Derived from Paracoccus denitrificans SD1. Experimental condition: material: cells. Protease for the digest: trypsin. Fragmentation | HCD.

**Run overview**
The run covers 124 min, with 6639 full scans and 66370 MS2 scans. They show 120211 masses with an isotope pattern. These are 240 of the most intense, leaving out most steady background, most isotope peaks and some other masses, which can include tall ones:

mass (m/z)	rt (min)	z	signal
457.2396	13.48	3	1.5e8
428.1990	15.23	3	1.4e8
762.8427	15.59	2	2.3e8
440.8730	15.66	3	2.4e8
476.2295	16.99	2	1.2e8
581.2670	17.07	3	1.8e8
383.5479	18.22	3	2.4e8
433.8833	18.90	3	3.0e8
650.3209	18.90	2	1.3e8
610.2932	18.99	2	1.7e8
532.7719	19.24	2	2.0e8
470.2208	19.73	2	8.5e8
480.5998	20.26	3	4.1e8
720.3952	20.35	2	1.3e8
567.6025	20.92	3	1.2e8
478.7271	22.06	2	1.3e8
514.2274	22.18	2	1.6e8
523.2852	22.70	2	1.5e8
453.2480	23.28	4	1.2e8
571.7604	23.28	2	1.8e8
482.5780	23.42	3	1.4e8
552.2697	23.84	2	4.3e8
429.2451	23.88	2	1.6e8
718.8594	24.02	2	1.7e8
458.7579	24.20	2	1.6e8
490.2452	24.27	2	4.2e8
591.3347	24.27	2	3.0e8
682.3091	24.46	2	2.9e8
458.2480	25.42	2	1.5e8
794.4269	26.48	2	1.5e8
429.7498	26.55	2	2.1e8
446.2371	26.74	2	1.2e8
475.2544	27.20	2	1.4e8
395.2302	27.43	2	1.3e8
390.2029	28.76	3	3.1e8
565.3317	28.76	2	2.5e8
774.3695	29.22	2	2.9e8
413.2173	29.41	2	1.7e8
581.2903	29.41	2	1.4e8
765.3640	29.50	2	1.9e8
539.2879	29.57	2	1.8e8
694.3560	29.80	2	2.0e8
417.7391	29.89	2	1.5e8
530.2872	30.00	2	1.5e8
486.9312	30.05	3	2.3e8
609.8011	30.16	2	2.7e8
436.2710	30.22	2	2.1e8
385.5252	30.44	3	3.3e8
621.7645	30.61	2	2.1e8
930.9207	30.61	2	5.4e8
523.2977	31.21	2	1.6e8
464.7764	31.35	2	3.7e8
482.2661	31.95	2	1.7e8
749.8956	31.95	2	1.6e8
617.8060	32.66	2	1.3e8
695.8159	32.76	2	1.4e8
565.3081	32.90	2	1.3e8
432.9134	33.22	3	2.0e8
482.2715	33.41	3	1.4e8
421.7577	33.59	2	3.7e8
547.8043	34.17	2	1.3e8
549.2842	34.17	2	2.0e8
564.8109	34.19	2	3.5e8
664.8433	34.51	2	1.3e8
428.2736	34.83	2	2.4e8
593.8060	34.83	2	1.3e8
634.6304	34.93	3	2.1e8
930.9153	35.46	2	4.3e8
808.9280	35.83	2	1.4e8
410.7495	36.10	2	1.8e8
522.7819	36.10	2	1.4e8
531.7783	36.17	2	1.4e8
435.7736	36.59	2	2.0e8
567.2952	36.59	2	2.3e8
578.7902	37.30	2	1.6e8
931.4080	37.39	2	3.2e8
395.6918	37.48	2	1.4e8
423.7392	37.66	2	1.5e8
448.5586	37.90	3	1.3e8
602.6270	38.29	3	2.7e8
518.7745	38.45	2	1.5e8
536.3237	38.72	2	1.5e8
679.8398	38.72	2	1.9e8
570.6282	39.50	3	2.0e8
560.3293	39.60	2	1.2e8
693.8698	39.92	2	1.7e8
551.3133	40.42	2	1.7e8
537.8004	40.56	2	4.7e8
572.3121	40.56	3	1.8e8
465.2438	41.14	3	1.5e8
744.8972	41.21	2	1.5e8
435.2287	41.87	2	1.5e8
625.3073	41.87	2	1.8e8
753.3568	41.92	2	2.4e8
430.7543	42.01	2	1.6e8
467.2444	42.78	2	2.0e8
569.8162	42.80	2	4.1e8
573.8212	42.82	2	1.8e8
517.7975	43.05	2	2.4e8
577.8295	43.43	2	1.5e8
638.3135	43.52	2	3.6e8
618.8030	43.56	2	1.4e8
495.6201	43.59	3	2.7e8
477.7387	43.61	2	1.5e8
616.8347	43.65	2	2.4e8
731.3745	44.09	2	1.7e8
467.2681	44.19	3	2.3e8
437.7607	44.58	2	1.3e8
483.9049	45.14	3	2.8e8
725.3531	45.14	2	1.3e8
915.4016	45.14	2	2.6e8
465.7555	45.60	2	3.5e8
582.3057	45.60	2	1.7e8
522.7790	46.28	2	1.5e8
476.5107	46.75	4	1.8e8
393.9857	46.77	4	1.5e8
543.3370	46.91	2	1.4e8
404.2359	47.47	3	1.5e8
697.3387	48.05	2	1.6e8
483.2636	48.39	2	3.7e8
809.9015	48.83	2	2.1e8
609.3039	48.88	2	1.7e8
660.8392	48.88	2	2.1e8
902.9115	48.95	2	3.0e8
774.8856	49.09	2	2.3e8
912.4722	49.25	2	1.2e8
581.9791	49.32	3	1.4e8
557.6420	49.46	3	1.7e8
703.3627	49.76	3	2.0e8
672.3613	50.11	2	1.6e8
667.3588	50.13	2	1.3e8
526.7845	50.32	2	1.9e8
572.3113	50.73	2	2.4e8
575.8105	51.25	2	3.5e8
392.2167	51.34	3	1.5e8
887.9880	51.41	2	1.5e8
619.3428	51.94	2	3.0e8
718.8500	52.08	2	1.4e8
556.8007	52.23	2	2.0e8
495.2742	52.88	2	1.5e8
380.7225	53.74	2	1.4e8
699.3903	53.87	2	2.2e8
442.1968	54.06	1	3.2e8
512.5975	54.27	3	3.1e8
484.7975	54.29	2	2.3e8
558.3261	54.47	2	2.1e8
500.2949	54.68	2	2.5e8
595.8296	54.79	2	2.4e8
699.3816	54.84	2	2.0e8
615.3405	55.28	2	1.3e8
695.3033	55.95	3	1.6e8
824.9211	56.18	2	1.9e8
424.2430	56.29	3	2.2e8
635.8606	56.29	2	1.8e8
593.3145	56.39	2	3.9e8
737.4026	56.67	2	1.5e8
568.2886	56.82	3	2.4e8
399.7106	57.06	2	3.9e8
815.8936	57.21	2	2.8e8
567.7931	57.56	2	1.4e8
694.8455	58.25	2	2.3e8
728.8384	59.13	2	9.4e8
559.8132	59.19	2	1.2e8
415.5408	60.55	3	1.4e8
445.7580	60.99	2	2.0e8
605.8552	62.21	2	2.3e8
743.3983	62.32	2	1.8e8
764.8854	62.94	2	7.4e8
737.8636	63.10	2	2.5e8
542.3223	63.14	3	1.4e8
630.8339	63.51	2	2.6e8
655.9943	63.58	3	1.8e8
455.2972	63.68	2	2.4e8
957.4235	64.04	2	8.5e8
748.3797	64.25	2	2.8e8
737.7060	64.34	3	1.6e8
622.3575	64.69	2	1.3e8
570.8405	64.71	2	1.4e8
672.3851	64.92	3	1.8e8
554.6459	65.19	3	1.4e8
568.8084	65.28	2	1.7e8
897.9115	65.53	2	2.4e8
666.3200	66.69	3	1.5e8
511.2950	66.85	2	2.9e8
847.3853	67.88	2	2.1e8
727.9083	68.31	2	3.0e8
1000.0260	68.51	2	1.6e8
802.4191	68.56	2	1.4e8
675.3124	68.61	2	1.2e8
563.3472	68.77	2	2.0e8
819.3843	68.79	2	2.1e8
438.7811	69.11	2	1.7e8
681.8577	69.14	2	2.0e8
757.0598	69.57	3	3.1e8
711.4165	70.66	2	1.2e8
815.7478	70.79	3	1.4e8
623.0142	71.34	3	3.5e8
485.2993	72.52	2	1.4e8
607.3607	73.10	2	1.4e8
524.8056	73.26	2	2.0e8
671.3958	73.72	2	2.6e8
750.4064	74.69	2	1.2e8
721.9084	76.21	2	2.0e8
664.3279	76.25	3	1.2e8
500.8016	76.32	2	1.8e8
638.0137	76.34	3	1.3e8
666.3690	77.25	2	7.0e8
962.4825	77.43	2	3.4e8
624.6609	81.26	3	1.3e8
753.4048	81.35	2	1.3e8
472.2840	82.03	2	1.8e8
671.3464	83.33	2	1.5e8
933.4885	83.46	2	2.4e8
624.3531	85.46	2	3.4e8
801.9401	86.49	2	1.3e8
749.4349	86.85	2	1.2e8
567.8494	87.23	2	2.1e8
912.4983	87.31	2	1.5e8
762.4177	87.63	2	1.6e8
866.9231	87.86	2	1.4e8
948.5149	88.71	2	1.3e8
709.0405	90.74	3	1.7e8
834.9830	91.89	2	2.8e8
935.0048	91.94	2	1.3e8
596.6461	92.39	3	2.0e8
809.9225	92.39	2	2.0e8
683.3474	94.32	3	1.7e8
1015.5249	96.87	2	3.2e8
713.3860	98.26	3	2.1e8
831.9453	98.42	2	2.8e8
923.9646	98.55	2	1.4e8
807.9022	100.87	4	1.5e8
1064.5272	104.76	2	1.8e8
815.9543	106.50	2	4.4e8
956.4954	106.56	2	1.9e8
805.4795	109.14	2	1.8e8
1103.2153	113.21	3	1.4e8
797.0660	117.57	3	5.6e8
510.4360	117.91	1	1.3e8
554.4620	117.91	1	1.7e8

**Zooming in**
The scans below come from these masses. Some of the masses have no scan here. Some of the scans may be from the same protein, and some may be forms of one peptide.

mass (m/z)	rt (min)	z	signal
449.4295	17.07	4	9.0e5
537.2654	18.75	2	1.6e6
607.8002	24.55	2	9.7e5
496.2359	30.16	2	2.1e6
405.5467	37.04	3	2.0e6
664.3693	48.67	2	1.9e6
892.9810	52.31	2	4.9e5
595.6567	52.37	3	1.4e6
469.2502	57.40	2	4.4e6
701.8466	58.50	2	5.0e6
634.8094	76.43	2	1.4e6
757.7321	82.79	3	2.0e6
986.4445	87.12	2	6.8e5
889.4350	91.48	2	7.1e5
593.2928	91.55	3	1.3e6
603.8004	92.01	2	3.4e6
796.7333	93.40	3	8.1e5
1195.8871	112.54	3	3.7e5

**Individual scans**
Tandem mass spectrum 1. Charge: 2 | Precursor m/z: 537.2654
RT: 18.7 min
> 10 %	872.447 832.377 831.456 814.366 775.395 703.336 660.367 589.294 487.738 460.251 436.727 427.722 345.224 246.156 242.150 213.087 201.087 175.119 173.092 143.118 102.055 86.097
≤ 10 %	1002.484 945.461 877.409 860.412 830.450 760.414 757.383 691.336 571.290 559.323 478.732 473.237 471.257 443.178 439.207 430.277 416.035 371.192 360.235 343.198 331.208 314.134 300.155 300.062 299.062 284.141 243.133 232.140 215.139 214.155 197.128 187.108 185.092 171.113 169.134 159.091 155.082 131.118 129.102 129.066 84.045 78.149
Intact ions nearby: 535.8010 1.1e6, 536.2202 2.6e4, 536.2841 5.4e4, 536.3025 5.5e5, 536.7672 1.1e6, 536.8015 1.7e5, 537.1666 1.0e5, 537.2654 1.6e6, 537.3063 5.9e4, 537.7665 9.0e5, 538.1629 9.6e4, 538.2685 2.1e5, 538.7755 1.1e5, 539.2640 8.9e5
Candidates:
  AGLENEDVAR (prob. 0.99)
Identified fragments:
84.045  immonium E-H2O
86.097  immonium L/I
102.055  immonium E
129.066  b2
143.118  GL-CO internal
171.113  GL internal
175.119  y1
214.155  a3
215.139  LE-CO internal
242.150  b3
243.133  LE internal
246.156  y2
300.155  GLE internal
343.198  a4
345.224  y3
371.192  b4
460.251  y4
473.237  y8^2
589.294  y5
703.336  y6
814.366  y7-H2O
832.377  y7
945.461  y8
1002.484  y9
Likely also present: AEPDTEVVGR [z=2] - b2 201.087, y2 232.140, y3 331.208, y4 430.277, y5 559.323, y6 660.367, y7 775.395, y8 872.447

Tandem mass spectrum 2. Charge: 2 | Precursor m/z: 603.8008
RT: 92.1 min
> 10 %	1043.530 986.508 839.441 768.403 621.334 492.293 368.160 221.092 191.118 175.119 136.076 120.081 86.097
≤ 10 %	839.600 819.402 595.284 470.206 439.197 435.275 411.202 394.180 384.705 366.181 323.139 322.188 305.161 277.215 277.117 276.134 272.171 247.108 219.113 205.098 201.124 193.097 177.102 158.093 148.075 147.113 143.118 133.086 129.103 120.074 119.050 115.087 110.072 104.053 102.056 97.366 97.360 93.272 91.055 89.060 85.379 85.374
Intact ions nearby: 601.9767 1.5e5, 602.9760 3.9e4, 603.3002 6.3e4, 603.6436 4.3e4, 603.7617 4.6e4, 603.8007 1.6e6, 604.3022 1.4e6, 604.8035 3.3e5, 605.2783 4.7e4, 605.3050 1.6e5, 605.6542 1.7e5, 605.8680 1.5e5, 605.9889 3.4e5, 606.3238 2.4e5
Candidates:
  YGFAFEGIFR (prob. 0.99)
Identified fragments:
86.097  immonium L/I
102.056  immonium E
120.081  immonium F
136.076  immonium Y
158.093  y1-NH3
175.119  y1
177.102  GF-CO internal
191.118  FA-CO internal
193.097  a2
205.098  GF internal
219.113  FA internal
221.092  b2
276.134  GFA internal
277.117  FE internal
305.161  y2-NH3
322.188  y2
366.181  FAF internal
368.160  b3
384.705  y6^2
411.202  a4
435.275  y3
439.197  b4
492.293  y4
595.284  prec-NH3^2
621.334  y5
768.403  y6
839.441  y7
986.508  y8
1043.530  y9

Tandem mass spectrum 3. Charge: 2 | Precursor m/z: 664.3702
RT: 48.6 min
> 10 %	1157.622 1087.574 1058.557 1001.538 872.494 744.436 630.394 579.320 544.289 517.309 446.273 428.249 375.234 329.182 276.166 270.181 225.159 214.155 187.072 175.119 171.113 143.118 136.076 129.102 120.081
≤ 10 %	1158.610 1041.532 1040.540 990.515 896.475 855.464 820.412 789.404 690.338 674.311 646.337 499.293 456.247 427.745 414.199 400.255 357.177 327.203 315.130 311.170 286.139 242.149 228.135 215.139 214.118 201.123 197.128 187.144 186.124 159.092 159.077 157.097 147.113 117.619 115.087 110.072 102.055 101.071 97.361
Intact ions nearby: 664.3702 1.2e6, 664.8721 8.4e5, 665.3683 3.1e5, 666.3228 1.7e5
Candidates:
  GLVGEQNLAAVTR (prob. 0.99)
Identified fragments:
101.071  immonium Q
102.055  immonium E
129.102  VG-CO internal
143.118  a2
157.097  VG internal
159.077  GE-CO internal
171.113  b2
175.119  y1
187.072  GE internal
201.123  VT internal
228.135  NL internal
242.149  AAV internal
270.181  b3
276.166  y2
286.139  VGE internal
315.130  GEQ internal
327.203  b4
375.234  y3
414.199  VGEQ internal
427.745  y8-H2O^2
428.249  a5
446.273  y4
456.247  b5
517.309  y5
579.320  y11^2
630.394  y6
744.436  y7
855.464  y8-NH3
872.494  y8
1001.538  y9
1040.540  y10-H2O
1041.532  y10-NH3
1058.557  y10
1157.622  y11

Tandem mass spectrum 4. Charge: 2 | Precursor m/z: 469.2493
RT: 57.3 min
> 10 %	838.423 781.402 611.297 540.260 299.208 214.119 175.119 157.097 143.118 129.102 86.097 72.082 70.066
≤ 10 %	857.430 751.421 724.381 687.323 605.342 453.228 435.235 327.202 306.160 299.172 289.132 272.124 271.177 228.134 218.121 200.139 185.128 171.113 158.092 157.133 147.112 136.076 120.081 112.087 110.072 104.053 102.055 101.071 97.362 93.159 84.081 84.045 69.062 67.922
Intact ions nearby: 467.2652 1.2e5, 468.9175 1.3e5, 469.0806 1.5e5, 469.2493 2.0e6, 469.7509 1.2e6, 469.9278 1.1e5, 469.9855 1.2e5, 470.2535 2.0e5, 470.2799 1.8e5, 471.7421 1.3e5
Candidates:
  VGGLASFMR (prob. 0.99)
Identified fragments:
72.082  immonium V
86.097  immonium L/I
104.053  immonium M
112.087  immonium R-NH3
120.081  immonium F
129.102  a2
143.118  GL-CO internal
157.097  b2
157.133  LA-CO internal
158.092  y1-NH3
171.113  GL internal
175.119  y1
185.128  LA internal
214.119  b3
228.134  GGL internal
289.132  y2-NH3
299.172  GGLA internal
299.208  a4
306.160  y2
327.202  b4
453.228  y3
540.260  y4
611.297  y5
724.381  y6
781.402  y7
838.423  y8

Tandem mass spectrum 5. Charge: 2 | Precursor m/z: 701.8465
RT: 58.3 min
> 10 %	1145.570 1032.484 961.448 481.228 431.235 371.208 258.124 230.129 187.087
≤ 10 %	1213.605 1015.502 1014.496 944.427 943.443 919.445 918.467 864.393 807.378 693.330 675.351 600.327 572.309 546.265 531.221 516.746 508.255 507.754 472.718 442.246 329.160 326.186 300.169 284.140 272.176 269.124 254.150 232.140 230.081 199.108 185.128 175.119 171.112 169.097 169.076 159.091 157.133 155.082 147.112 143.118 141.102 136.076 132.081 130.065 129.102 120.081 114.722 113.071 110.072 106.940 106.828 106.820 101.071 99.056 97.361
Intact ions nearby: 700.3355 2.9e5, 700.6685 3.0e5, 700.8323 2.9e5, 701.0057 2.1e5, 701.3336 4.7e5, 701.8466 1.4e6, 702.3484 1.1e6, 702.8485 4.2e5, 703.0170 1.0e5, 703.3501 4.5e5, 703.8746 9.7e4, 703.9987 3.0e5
Candidates:
  AWLAPGNFDAQGR (prob. 0.99)
Identified fragments:
101.071  immonium Q
120.081  immonium F
141.102  AP-CO internal
155.082  PG internal
157.133  LA-CO internal
159.091  immonium W
169.097  AP internal
175.119  y1
185.128  LA internal
230.129  a2
232.140  y2
258.124  b2
269.124  PGN internal
272.176  WL-CO internal
300.169  WL internal
371.208  b3
431.235  y4
442.246  b4
472.718  y9-NH3^2
481.228  y9^2
516.746  y10^2
531.221  PGNFD internal
546.265  y5
693.330  y6
807.378  y7
864.393  y8
943.443  y9-H2O
944.427  y9-NH3
961.448  y9
1032.484  y10
1145.570  y11

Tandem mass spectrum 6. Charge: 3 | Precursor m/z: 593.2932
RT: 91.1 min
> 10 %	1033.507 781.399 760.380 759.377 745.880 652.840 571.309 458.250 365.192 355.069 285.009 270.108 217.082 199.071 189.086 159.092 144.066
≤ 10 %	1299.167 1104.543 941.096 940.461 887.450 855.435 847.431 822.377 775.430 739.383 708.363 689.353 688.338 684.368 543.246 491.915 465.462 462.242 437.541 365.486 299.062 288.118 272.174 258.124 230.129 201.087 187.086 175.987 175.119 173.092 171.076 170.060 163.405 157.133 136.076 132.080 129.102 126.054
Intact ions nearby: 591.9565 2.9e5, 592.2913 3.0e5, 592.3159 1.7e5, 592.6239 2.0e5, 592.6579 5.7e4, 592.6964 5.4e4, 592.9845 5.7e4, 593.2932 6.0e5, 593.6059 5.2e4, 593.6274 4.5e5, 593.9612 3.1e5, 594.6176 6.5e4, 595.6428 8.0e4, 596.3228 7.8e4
Candidates:
  DTAWYAIIDRDWPR (prob. 0.99)
Identified fragments:
136.076  immonium Y
159.092  immonium W
173.092  TA internal
175.119  y1
189.086  a2
199.071  b2-H2O
217.082  b2
230.129  AW-CO internal
258.124  AW internal
270.108  b3-H2O
272.174  y2
288.118  b3
365.192  y5^2
458.250  y3
571.309  y9^2
652.840  y10^2
745.880  y11^2
781.399  y12^2
940.461  y7-NH3

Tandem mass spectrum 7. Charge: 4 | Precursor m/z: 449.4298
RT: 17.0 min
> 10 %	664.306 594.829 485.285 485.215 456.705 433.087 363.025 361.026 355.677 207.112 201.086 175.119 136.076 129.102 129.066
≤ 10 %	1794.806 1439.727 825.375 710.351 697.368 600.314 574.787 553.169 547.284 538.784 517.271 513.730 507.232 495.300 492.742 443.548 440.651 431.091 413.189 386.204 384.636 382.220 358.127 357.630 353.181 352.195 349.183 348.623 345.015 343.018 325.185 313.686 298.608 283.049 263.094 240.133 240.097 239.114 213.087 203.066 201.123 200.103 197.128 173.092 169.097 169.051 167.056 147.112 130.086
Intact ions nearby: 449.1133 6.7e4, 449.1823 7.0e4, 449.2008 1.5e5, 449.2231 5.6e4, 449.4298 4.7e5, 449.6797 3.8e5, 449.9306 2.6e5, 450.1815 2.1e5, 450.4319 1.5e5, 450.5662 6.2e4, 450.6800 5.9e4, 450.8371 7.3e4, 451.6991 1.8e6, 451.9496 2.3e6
Candidates: no confident match

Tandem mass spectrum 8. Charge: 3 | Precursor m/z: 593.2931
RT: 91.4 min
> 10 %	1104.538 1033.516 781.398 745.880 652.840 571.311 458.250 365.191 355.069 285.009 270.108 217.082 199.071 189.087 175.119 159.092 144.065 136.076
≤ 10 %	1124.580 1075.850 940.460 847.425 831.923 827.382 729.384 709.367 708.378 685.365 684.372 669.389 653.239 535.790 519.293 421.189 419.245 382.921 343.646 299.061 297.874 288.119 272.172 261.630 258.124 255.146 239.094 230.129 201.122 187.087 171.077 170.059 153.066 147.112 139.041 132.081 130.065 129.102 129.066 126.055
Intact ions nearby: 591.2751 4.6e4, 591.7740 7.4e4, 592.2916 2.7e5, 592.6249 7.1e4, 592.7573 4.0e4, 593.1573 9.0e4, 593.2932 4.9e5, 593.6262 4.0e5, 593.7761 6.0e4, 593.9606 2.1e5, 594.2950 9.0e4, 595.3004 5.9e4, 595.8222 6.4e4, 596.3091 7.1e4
Same precursor as scan 6 and at about the same time. Shared peaks include scan 6's y1, y2, y3, y5^2, y9^2, y10^2, y11^2 and y12^2.
Candidates:
  DTAWYAIIDRDWPR (prob. 0.99)
Identified fragments:
136.076  immonium Y
159.092  immonium W
175.119  y1
189.087  a2
199.071  b2-H2O
217.082  b2
230.129  AW-CO internal
255.146  y2-NH3
258.124  AW internal
270.108  b3-H2O
272.172  y2
288.119  b3
365.191  y5^2
421.189  AWY internal
458.250  y3
535.790  y8^2
571.311  y9^2
652.840  y10^2
729.384  y5
745.880  y11^2
781.398  y12^2
827.382  y6-NH3
831.923  y13^2
940.460  y7-NH3
1124.580  y9-NH3

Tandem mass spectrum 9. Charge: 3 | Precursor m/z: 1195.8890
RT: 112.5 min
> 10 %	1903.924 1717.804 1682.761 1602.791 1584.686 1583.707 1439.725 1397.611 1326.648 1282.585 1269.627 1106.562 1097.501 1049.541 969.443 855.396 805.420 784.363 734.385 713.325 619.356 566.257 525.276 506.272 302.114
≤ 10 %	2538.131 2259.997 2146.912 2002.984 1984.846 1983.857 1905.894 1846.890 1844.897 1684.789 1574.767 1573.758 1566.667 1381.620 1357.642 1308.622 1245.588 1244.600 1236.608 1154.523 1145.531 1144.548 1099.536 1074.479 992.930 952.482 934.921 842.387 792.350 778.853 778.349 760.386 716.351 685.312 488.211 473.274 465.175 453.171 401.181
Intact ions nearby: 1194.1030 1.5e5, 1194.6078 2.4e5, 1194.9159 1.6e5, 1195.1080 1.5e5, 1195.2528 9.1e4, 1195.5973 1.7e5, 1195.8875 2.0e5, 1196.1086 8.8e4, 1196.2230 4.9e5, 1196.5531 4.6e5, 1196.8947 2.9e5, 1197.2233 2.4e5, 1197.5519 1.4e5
Candidates:
  HAEDLFAANQGQDWVWDYLGYGPFADLPAYR (prob. 0.99)
Identified fragments:
302.114  DW internal
401.181  DWV internal
453.171  b4
465.175  WDY internal
506.272  y4
525.276  y9^2
566.257  b5
619.356  y5
713.325  b6
734.385  y6
784.363  b7
792.350  b14^2
805.420  y7
855.396  b8
934.921  b16^2
952.482  y8
969.443  b9
1049.541  y9
1097.501  b10
1106.562  y10
1154.523  b11
1269.627  y11
1282.585  b12
1308.622  y12-H2O
1326.648  y12
1397.611  b13
1439.725  y13
1566.667  b14-NH3
1583.707  b14
1602.791  y14
1682.761  b15
1717.804  y15
1903.924  y16
1983.857  b17
2002.984  y17
2146.912  b18
2259.997  b19

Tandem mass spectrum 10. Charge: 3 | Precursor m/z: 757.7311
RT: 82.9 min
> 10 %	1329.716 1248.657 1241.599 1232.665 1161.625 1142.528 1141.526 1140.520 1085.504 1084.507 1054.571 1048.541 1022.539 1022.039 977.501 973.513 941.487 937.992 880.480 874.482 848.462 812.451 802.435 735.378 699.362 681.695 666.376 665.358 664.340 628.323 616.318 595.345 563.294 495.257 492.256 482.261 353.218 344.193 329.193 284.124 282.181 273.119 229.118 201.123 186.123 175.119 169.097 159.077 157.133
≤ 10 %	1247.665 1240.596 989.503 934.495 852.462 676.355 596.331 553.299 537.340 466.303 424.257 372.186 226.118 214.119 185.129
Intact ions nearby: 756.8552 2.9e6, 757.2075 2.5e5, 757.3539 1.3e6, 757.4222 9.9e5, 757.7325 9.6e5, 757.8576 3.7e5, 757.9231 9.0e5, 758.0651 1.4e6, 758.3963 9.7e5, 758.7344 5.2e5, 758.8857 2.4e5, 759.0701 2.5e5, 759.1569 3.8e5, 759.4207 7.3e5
Candidates:
  IDPAN[+0.9840]GVIEIGHIEIAPPMQR (prob. 0.98)
Identified fragments:
175.119  y1
201.123  a2
229.118  b2
282.181  IAP internal
284.124  DPA internal
553.299  PAN[+0.9840]GVI internal
616.318  y11-NH3^2
628.323  y5
681.695  y19^3
699.362  y6
802.435  y14^2
812.451  y7
880.480  y16^2
937.992  y17^2
941.487  y8
973.513  y18^2
1022.039  y19^2
1022.539  y19^2 iso1
1054.571  y9
1248.657  y11

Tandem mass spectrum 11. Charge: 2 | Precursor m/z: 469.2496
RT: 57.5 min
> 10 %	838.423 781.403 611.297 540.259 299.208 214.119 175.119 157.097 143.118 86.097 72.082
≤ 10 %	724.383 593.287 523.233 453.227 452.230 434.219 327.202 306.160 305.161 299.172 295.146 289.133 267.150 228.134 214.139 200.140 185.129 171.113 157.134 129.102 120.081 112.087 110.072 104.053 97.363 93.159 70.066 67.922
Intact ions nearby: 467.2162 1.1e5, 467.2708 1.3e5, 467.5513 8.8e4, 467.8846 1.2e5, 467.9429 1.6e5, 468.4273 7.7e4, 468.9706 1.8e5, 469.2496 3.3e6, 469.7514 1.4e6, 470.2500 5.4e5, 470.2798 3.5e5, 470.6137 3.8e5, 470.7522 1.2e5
The same precursor as scan 4 and at about the same time. Recurring here: scan 4's y1, y2, y3, y4, y5, y6, y7 and y8.
Candidates:
  VGGLASFMR (prob. 0.99)
Identified fragments:
72.082  immonium V
86.097  immonium L/I
104.053  immonium M
112.087  immonium R-NH3
120.081  immonium F
129.102  a2
143.118  GL-CO internal
157.097  b2
157.134  LA-CO internal
171.113  GL internal
175.119  y1
185.129  LA internal
214.119  b3
228.134  GGL internal
289.133  y2-NH3
299.172  GGLA internal
299.208  a4
306.160  y2
327.202  b4
453.227  y3
523.233  y4-NH3
540.259  y4
593.287  y5-H2O
611.297  y5
724.383  y6
781.403  y7
838.423  y8

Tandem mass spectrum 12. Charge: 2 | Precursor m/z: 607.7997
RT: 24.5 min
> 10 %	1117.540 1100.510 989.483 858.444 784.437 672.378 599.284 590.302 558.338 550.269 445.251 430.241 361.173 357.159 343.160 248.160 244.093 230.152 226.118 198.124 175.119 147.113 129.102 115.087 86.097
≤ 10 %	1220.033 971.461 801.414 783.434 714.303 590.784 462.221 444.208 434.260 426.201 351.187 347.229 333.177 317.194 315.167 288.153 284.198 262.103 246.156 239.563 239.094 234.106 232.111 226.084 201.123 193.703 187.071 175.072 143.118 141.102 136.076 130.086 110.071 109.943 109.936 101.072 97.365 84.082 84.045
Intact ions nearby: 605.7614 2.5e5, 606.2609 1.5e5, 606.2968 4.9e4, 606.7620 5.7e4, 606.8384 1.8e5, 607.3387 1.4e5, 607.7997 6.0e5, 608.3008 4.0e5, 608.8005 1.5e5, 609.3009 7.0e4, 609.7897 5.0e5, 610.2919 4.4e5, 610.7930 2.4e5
Candidates:
  PQMGENIGAAAR (prob. 0.99)
Identified fragments:
84.045  immonium E-H2O
86.097  immonium L/I
101.072  immonium Q
175.119  y1
187.071  GE internal
198.124  a2
226.084  EN-H2O internal
226.118  b2
244.093  EN internal
246.156  y2
317.194  y3
357.159  b3
445.251  y5
550.269  y11-H2O^2
558.338  y6
599.284  prec-NH3^2
672.378  y7
801.414  y8
858.444  y9
989.483  y10
1100.510  y11-NH3
1117.540  y11

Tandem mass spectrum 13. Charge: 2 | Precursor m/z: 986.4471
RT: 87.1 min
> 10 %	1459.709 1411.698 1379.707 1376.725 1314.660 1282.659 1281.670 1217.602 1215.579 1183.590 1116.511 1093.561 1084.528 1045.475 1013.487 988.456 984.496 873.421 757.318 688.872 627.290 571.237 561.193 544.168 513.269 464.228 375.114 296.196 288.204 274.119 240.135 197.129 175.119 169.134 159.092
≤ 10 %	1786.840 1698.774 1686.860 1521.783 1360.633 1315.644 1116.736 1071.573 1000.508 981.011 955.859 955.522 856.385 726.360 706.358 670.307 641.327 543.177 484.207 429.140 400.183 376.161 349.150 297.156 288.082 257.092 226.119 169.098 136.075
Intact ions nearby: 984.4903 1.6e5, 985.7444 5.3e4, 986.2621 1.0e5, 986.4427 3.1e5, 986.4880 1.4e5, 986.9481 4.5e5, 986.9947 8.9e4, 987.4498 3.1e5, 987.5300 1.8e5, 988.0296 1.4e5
Candidates: no reliable match

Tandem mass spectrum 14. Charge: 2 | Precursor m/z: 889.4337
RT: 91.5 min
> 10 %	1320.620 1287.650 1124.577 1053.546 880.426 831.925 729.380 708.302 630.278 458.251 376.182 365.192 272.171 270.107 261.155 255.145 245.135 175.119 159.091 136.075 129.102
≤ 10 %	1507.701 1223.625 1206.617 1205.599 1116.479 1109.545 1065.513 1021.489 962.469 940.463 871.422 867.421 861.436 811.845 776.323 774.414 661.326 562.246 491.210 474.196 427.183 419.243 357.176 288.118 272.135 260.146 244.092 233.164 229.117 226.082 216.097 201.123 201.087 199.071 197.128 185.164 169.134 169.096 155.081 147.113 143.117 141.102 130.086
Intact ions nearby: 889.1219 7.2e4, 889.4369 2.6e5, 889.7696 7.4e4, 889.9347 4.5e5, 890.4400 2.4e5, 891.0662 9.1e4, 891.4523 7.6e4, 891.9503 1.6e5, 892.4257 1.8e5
The same neutral mass as scan 8, at another charge and at about the same time. Recurring here: that scan's b3, y1, y2, y3, y5 and y13^2.
Candidates:
  DTAWYAIIDRDWPR (prob. 0.99)
Identified fragments:
136.075  immonium Y
159.091  immonium W
175.119  y1
199.071  b2-H2O
201.123  ID-CO internal
229.117  ID internal
255.145  y2-NH3
270.107  b3-H2O
272.135  DR internal
272.171  y2
288.118  b3
458.251  y3
474.196  b4
708.302  b6
729.380  y5
831.925  y13^2
880.426  prec-H2O^2
940.463  y7-NH3
1053.546  y8-NH3
1124.577  y9-NH3
1205.599  b10
1287.650  y10-NH3
1320.620  b11

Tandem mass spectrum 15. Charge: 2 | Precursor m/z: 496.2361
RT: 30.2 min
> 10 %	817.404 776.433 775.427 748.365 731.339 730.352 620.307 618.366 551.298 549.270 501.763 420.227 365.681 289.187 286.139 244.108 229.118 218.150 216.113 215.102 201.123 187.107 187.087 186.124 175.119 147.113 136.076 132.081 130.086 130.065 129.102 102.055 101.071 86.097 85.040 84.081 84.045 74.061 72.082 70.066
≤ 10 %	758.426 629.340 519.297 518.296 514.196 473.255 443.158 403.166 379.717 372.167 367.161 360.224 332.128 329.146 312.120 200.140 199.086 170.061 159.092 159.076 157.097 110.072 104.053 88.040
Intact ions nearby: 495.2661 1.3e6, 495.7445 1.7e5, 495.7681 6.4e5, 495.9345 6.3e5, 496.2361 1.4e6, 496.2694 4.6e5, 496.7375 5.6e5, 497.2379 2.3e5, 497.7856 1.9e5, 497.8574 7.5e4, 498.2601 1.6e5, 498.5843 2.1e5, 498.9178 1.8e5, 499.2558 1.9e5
Candidates:
  GWQAEMAAK (prob. 0.99)
Identified fragments:
84.045  immonium E-H2O
84.081  immonium K-NH3
101.071  immonium Q
102.055  immonium E
104.053  immonium M
129.102  y1-H2O
130.086  y1-NH3
147.113  y1
159.092  immonium W
200.140  y2-H2O
201.123  y2-NH3
216.113  a2
218.150  y2
244.108  b2
289.187  y3
329.146  QAE internal
332.128  AEM internal
365.681  y7-H2O^2
372.167  b3
403.166  AEMA internal
420.227  y4
549.270  y5
620.307  y6
730.352  y7-H2O
731.339  y7-NH3
748.365  y7

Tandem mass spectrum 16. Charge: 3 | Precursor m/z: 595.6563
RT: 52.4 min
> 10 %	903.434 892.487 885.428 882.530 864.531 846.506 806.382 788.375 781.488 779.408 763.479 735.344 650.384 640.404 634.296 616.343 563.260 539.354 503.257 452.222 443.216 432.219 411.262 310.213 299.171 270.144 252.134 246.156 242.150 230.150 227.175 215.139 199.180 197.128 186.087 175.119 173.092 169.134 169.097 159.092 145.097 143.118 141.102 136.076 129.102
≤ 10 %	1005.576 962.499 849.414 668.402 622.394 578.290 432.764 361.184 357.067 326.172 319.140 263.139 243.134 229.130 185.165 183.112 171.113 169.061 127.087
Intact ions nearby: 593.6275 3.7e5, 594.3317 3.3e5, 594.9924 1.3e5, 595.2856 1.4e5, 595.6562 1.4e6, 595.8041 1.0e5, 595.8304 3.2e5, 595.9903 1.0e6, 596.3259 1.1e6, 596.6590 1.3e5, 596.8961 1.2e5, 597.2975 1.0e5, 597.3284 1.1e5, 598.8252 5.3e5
Candidates:
  ELTKPVLTPATAMADAR (prob. 0.99)
Identified fragments:
141.102  PA-CO internal
145.097  AT-CO internal
169.097  PA internal
169.134  PV-CO internal
173.092  AT internal
175.119  y1
197.128  PV internal
215.139  a2
229.130  y2-NH3
230.150  TK internal
243.134  b2
246.156  y2
252.134  TPA-H2O internal
270.144  TPA internal
310.213  PVL internal
326.172  b3-H2O
361.184  y3
411.262  PVLT internal
432.219  y4
432.764  b8-H2O^2
443.216  y9-H2O^2
452.222  y9^2
563.260  y5
634.296  y6
640.404  a6
650.384  b6-H2O
668.402  b6
735.344  y7
781.488  b7
788.375  y8-H2O
806.382  y8
882.530  b8
885.428  y9-H2O
903.434  y9

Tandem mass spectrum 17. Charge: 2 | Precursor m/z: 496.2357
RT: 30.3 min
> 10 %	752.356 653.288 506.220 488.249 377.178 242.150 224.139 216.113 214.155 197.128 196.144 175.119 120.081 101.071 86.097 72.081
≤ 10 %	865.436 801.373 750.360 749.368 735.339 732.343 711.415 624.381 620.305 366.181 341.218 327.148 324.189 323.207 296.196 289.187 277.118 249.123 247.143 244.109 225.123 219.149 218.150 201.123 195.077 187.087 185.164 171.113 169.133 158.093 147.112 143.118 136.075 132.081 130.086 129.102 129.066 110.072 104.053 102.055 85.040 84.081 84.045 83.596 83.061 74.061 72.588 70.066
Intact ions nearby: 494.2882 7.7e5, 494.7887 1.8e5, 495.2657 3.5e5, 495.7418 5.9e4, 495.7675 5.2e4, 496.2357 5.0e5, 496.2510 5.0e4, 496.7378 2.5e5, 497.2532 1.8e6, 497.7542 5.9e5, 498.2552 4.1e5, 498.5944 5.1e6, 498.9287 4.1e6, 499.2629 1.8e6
Same precursor as scan 15 and at about the same time. Recurring here: that scan's b2, y1, y2, y3 and y6.
Candidates:
  GWQAEMAAK (prob. 0.90)
Identified fragments:
84.045  immonium E-H2O
84.081  immonium K-NH3
101.071  immonium Q
102.055  immonium E
104.053  immonium M
129.102  y1-H2O
130.086  y1-NH3
147.112  y1
201.123  y2-NH3
216.113  a2
218.150  y2
244.109  b2
289.187  y3
620.305  y6

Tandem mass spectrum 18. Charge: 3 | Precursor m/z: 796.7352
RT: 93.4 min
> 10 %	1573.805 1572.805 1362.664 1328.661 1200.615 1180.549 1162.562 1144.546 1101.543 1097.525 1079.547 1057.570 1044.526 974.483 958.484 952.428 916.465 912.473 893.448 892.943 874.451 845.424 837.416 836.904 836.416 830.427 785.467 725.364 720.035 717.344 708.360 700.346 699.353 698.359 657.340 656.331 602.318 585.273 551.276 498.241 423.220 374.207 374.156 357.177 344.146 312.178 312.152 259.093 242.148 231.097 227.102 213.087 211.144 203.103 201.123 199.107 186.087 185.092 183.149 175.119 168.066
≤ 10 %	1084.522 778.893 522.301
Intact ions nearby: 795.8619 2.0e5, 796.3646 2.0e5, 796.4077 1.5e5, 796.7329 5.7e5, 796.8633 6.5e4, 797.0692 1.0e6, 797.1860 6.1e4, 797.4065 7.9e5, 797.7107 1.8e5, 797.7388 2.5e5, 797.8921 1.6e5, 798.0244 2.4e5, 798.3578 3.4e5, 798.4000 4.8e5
Candidates:
  TEPLYLDDLQVGQAFLSGEHR (prob. 0.99)
Identified fragments:
175.119  y1
183.149  PL-CO internal
186.087  GQ internal
199.107  EP-CO internal
201.123  LS internal
203.103  a2
211.144  PL internal
213.087  b2-H2O
227.102  EP internal
231.097  b2
242.148  LQ internal
312.178  y2
344.146  LDD internal
357.177  DLQ internal
374.207  PLY internal
423.220  y7^2
498.241  y4
551.276  y10^2
585.273  y5
602.318  PLYLD internal
656.331  y12-NH3^2
698.359  y6
717.344  PLYLDD internal
720.035  y19^3
778.893  y14^2
836.416  y15^2
845.424  y7
892.943  y16^2
893.448  y16^2 iso1
916.465  y8
974.483  y17^2
1044.526  y9
1079.547  y19^2
1084.522  y10-NH3
1101.543  y10
1200.615  y11
1328.661  y12

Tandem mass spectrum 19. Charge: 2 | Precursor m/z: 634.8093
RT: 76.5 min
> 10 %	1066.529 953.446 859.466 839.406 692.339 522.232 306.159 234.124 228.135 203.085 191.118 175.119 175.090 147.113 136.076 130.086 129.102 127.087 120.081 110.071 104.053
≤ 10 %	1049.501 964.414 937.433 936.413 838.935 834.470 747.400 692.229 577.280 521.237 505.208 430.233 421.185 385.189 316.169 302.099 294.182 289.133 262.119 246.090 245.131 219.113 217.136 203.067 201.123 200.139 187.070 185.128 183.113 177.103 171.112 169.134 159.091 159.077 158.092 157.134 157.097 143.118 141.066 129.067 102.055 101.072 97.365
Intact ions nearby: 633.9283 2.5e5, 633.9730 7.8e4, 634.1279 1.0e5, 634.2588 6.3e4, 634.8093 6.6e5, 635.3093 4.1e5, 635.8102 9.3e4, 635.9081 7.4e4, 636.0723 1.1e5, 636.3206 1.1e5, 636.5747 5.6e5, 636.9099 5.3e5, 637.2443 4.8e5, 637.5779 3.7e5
Candidates:
  AMLNFGLTDMR (prob. 0.99)
Identified fragments:
104.053  immonium M
120.081  immonium F
143.118  GL-CO internal
158.092  y1-NH3
171.112  GL internal
175.090  a2
175.119  y1
200.139  LN-CO internal
203.085  b2
217.136  ML-CO internal
228.135  LN internal
234.124  NF-CO internal
245.131  ML internal
262.119  NF internal
289.133  y2-NH3
306.159  y2
316.169  b3
421.185  y3
505.208  y4-NH3
522.232  y4
577.280  b5
692.339  y6
839.406  y7
936.413  y8-NH3
953.446  y8
1049.501  y9-NH3
1066.529  y9

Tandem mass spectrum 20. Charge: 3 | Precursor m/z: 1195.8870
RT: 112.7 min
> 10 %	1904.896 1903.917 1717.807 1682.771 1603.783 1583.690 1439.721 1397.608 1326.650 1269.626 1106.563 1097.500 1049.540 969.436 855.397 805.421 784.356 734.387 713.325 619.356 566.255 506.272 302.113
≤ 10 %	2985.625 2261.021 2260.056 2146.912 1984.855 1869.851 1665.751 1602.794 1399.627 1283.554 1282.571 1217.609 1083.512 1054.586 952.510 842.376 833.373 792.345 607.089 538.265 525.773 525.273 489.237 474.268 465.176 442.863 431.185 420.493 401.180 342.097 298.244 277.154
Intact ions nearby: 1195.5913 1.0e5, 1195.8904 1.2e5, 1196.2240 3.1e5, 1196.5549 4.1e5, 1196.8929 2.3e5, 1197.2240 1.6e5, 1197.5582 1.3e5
Same precursor as scan 9 and at about the same time. Recurring here: that scan's y9^2, y10, y11, y12, y13, y14, y15 and y16.
Candidates:
  HAEDLFAANQGQDWVWDYLGYGPFADLPAYR (prob. 0.99)
Identified fragments:
277.154  YL internal
302.113  DW internal
401.180  DWV internal
465.176  WDY internal
506.272  y4
525.273  y9^2
538.265  a5
566.255  b5
619.356  y5
713.325  b6
734.387  y6
784.356  b7
792.345  b14^2
805.421  y7
833.373  b15-NH3^2
855.397  b8
969.436  b9
1049.540  y9
1083.512  y28^3
1097.500  b10
1106.563  y10
1269.626  y11
1282.571  b12
1326.650  y12
1397.608  b13
1439.721  y13
1583.690  b14
1602.794  y14
1682.771  b15
1717.807  y15
1903.917  y16
2146.912  b18

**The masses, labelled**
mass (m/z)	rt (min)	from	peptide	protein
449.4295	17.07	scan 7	unknown	-
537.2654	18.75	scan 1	AGLENEDVAR	trmJ
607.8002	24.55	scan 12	PQMGENIGAAAR	trmJ
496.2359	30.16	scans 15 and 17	GWQAEMAAK	GCN5-related N-acetyltransferase (A1B428)
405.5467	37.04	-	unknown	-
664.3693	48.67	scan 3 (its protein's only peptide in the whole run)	GLVGEQNLAAVTR	Divalent metal cation transporter (A1AYT9) (rests on one peptide)
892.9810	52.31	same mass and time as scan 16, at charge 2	ELTKPVLTPATAMADAR	trmJ
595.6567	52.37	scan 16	ELTKPVLTPATAMADAR	trmJ
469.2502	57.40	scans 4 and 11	VGGLASFMR	GCN5-related N-acetyltransferase (A1B428)
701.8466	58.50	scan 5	AWLAPGNFDAQGR	GCN5-related N-acetyltransferase (A1B428)
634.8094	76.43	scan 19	AMLNFGLTDMR	trmJ
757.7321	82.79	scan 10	IDPAN[+0.9840]GVIEIGHIEIAPPMQR	GCN5-related N-acetyltransferase (A1B428)
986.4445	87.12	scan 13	unknown	-
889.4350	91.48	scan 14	DTAWYAIIDRDWPR	GCN5-related N-acetyltransferase (A1B428)
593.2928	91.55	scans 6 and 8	DTAWYAIIDRDWPR	GCN5-related N-acetyltransferase (A1B428)
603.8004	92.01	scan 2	YGFAFEGIFR	GCN5-related N-acetyltransferase (A1B428)
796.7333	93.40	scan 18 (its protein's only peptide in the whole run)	TEPLYLDDLQVGQAFLSGEHR	MaoC domain protein dehydratase (A1BB47) (rests on one peptide)
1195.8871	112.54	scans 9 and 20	HAEDLFAANQGQDWVWDYLGYGPFADLPAYR	GCN5-related N-acetyltransferase (A1B428)

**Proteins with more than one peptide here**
- Scans 1, 12, 16 and 19: 4 peptides of tRNA (cytidine/uridine-2'-O-)-methyltransferase TrmJ (trmJ, A1B8C1). These scans cover residues 14-36, 89-105 and 123-132 of its 246 residues.
- Scans 2, 4, 5, 6, 8, 9, 10, 11, 14, 15, 17 and 20: 7 peptides of GCN5-related N-acetyltransferase (Pden_2180, A1B428). These scans cover residues 58-97, 113-142, 183-192, 203-216 and 223-235 of its 246 residues.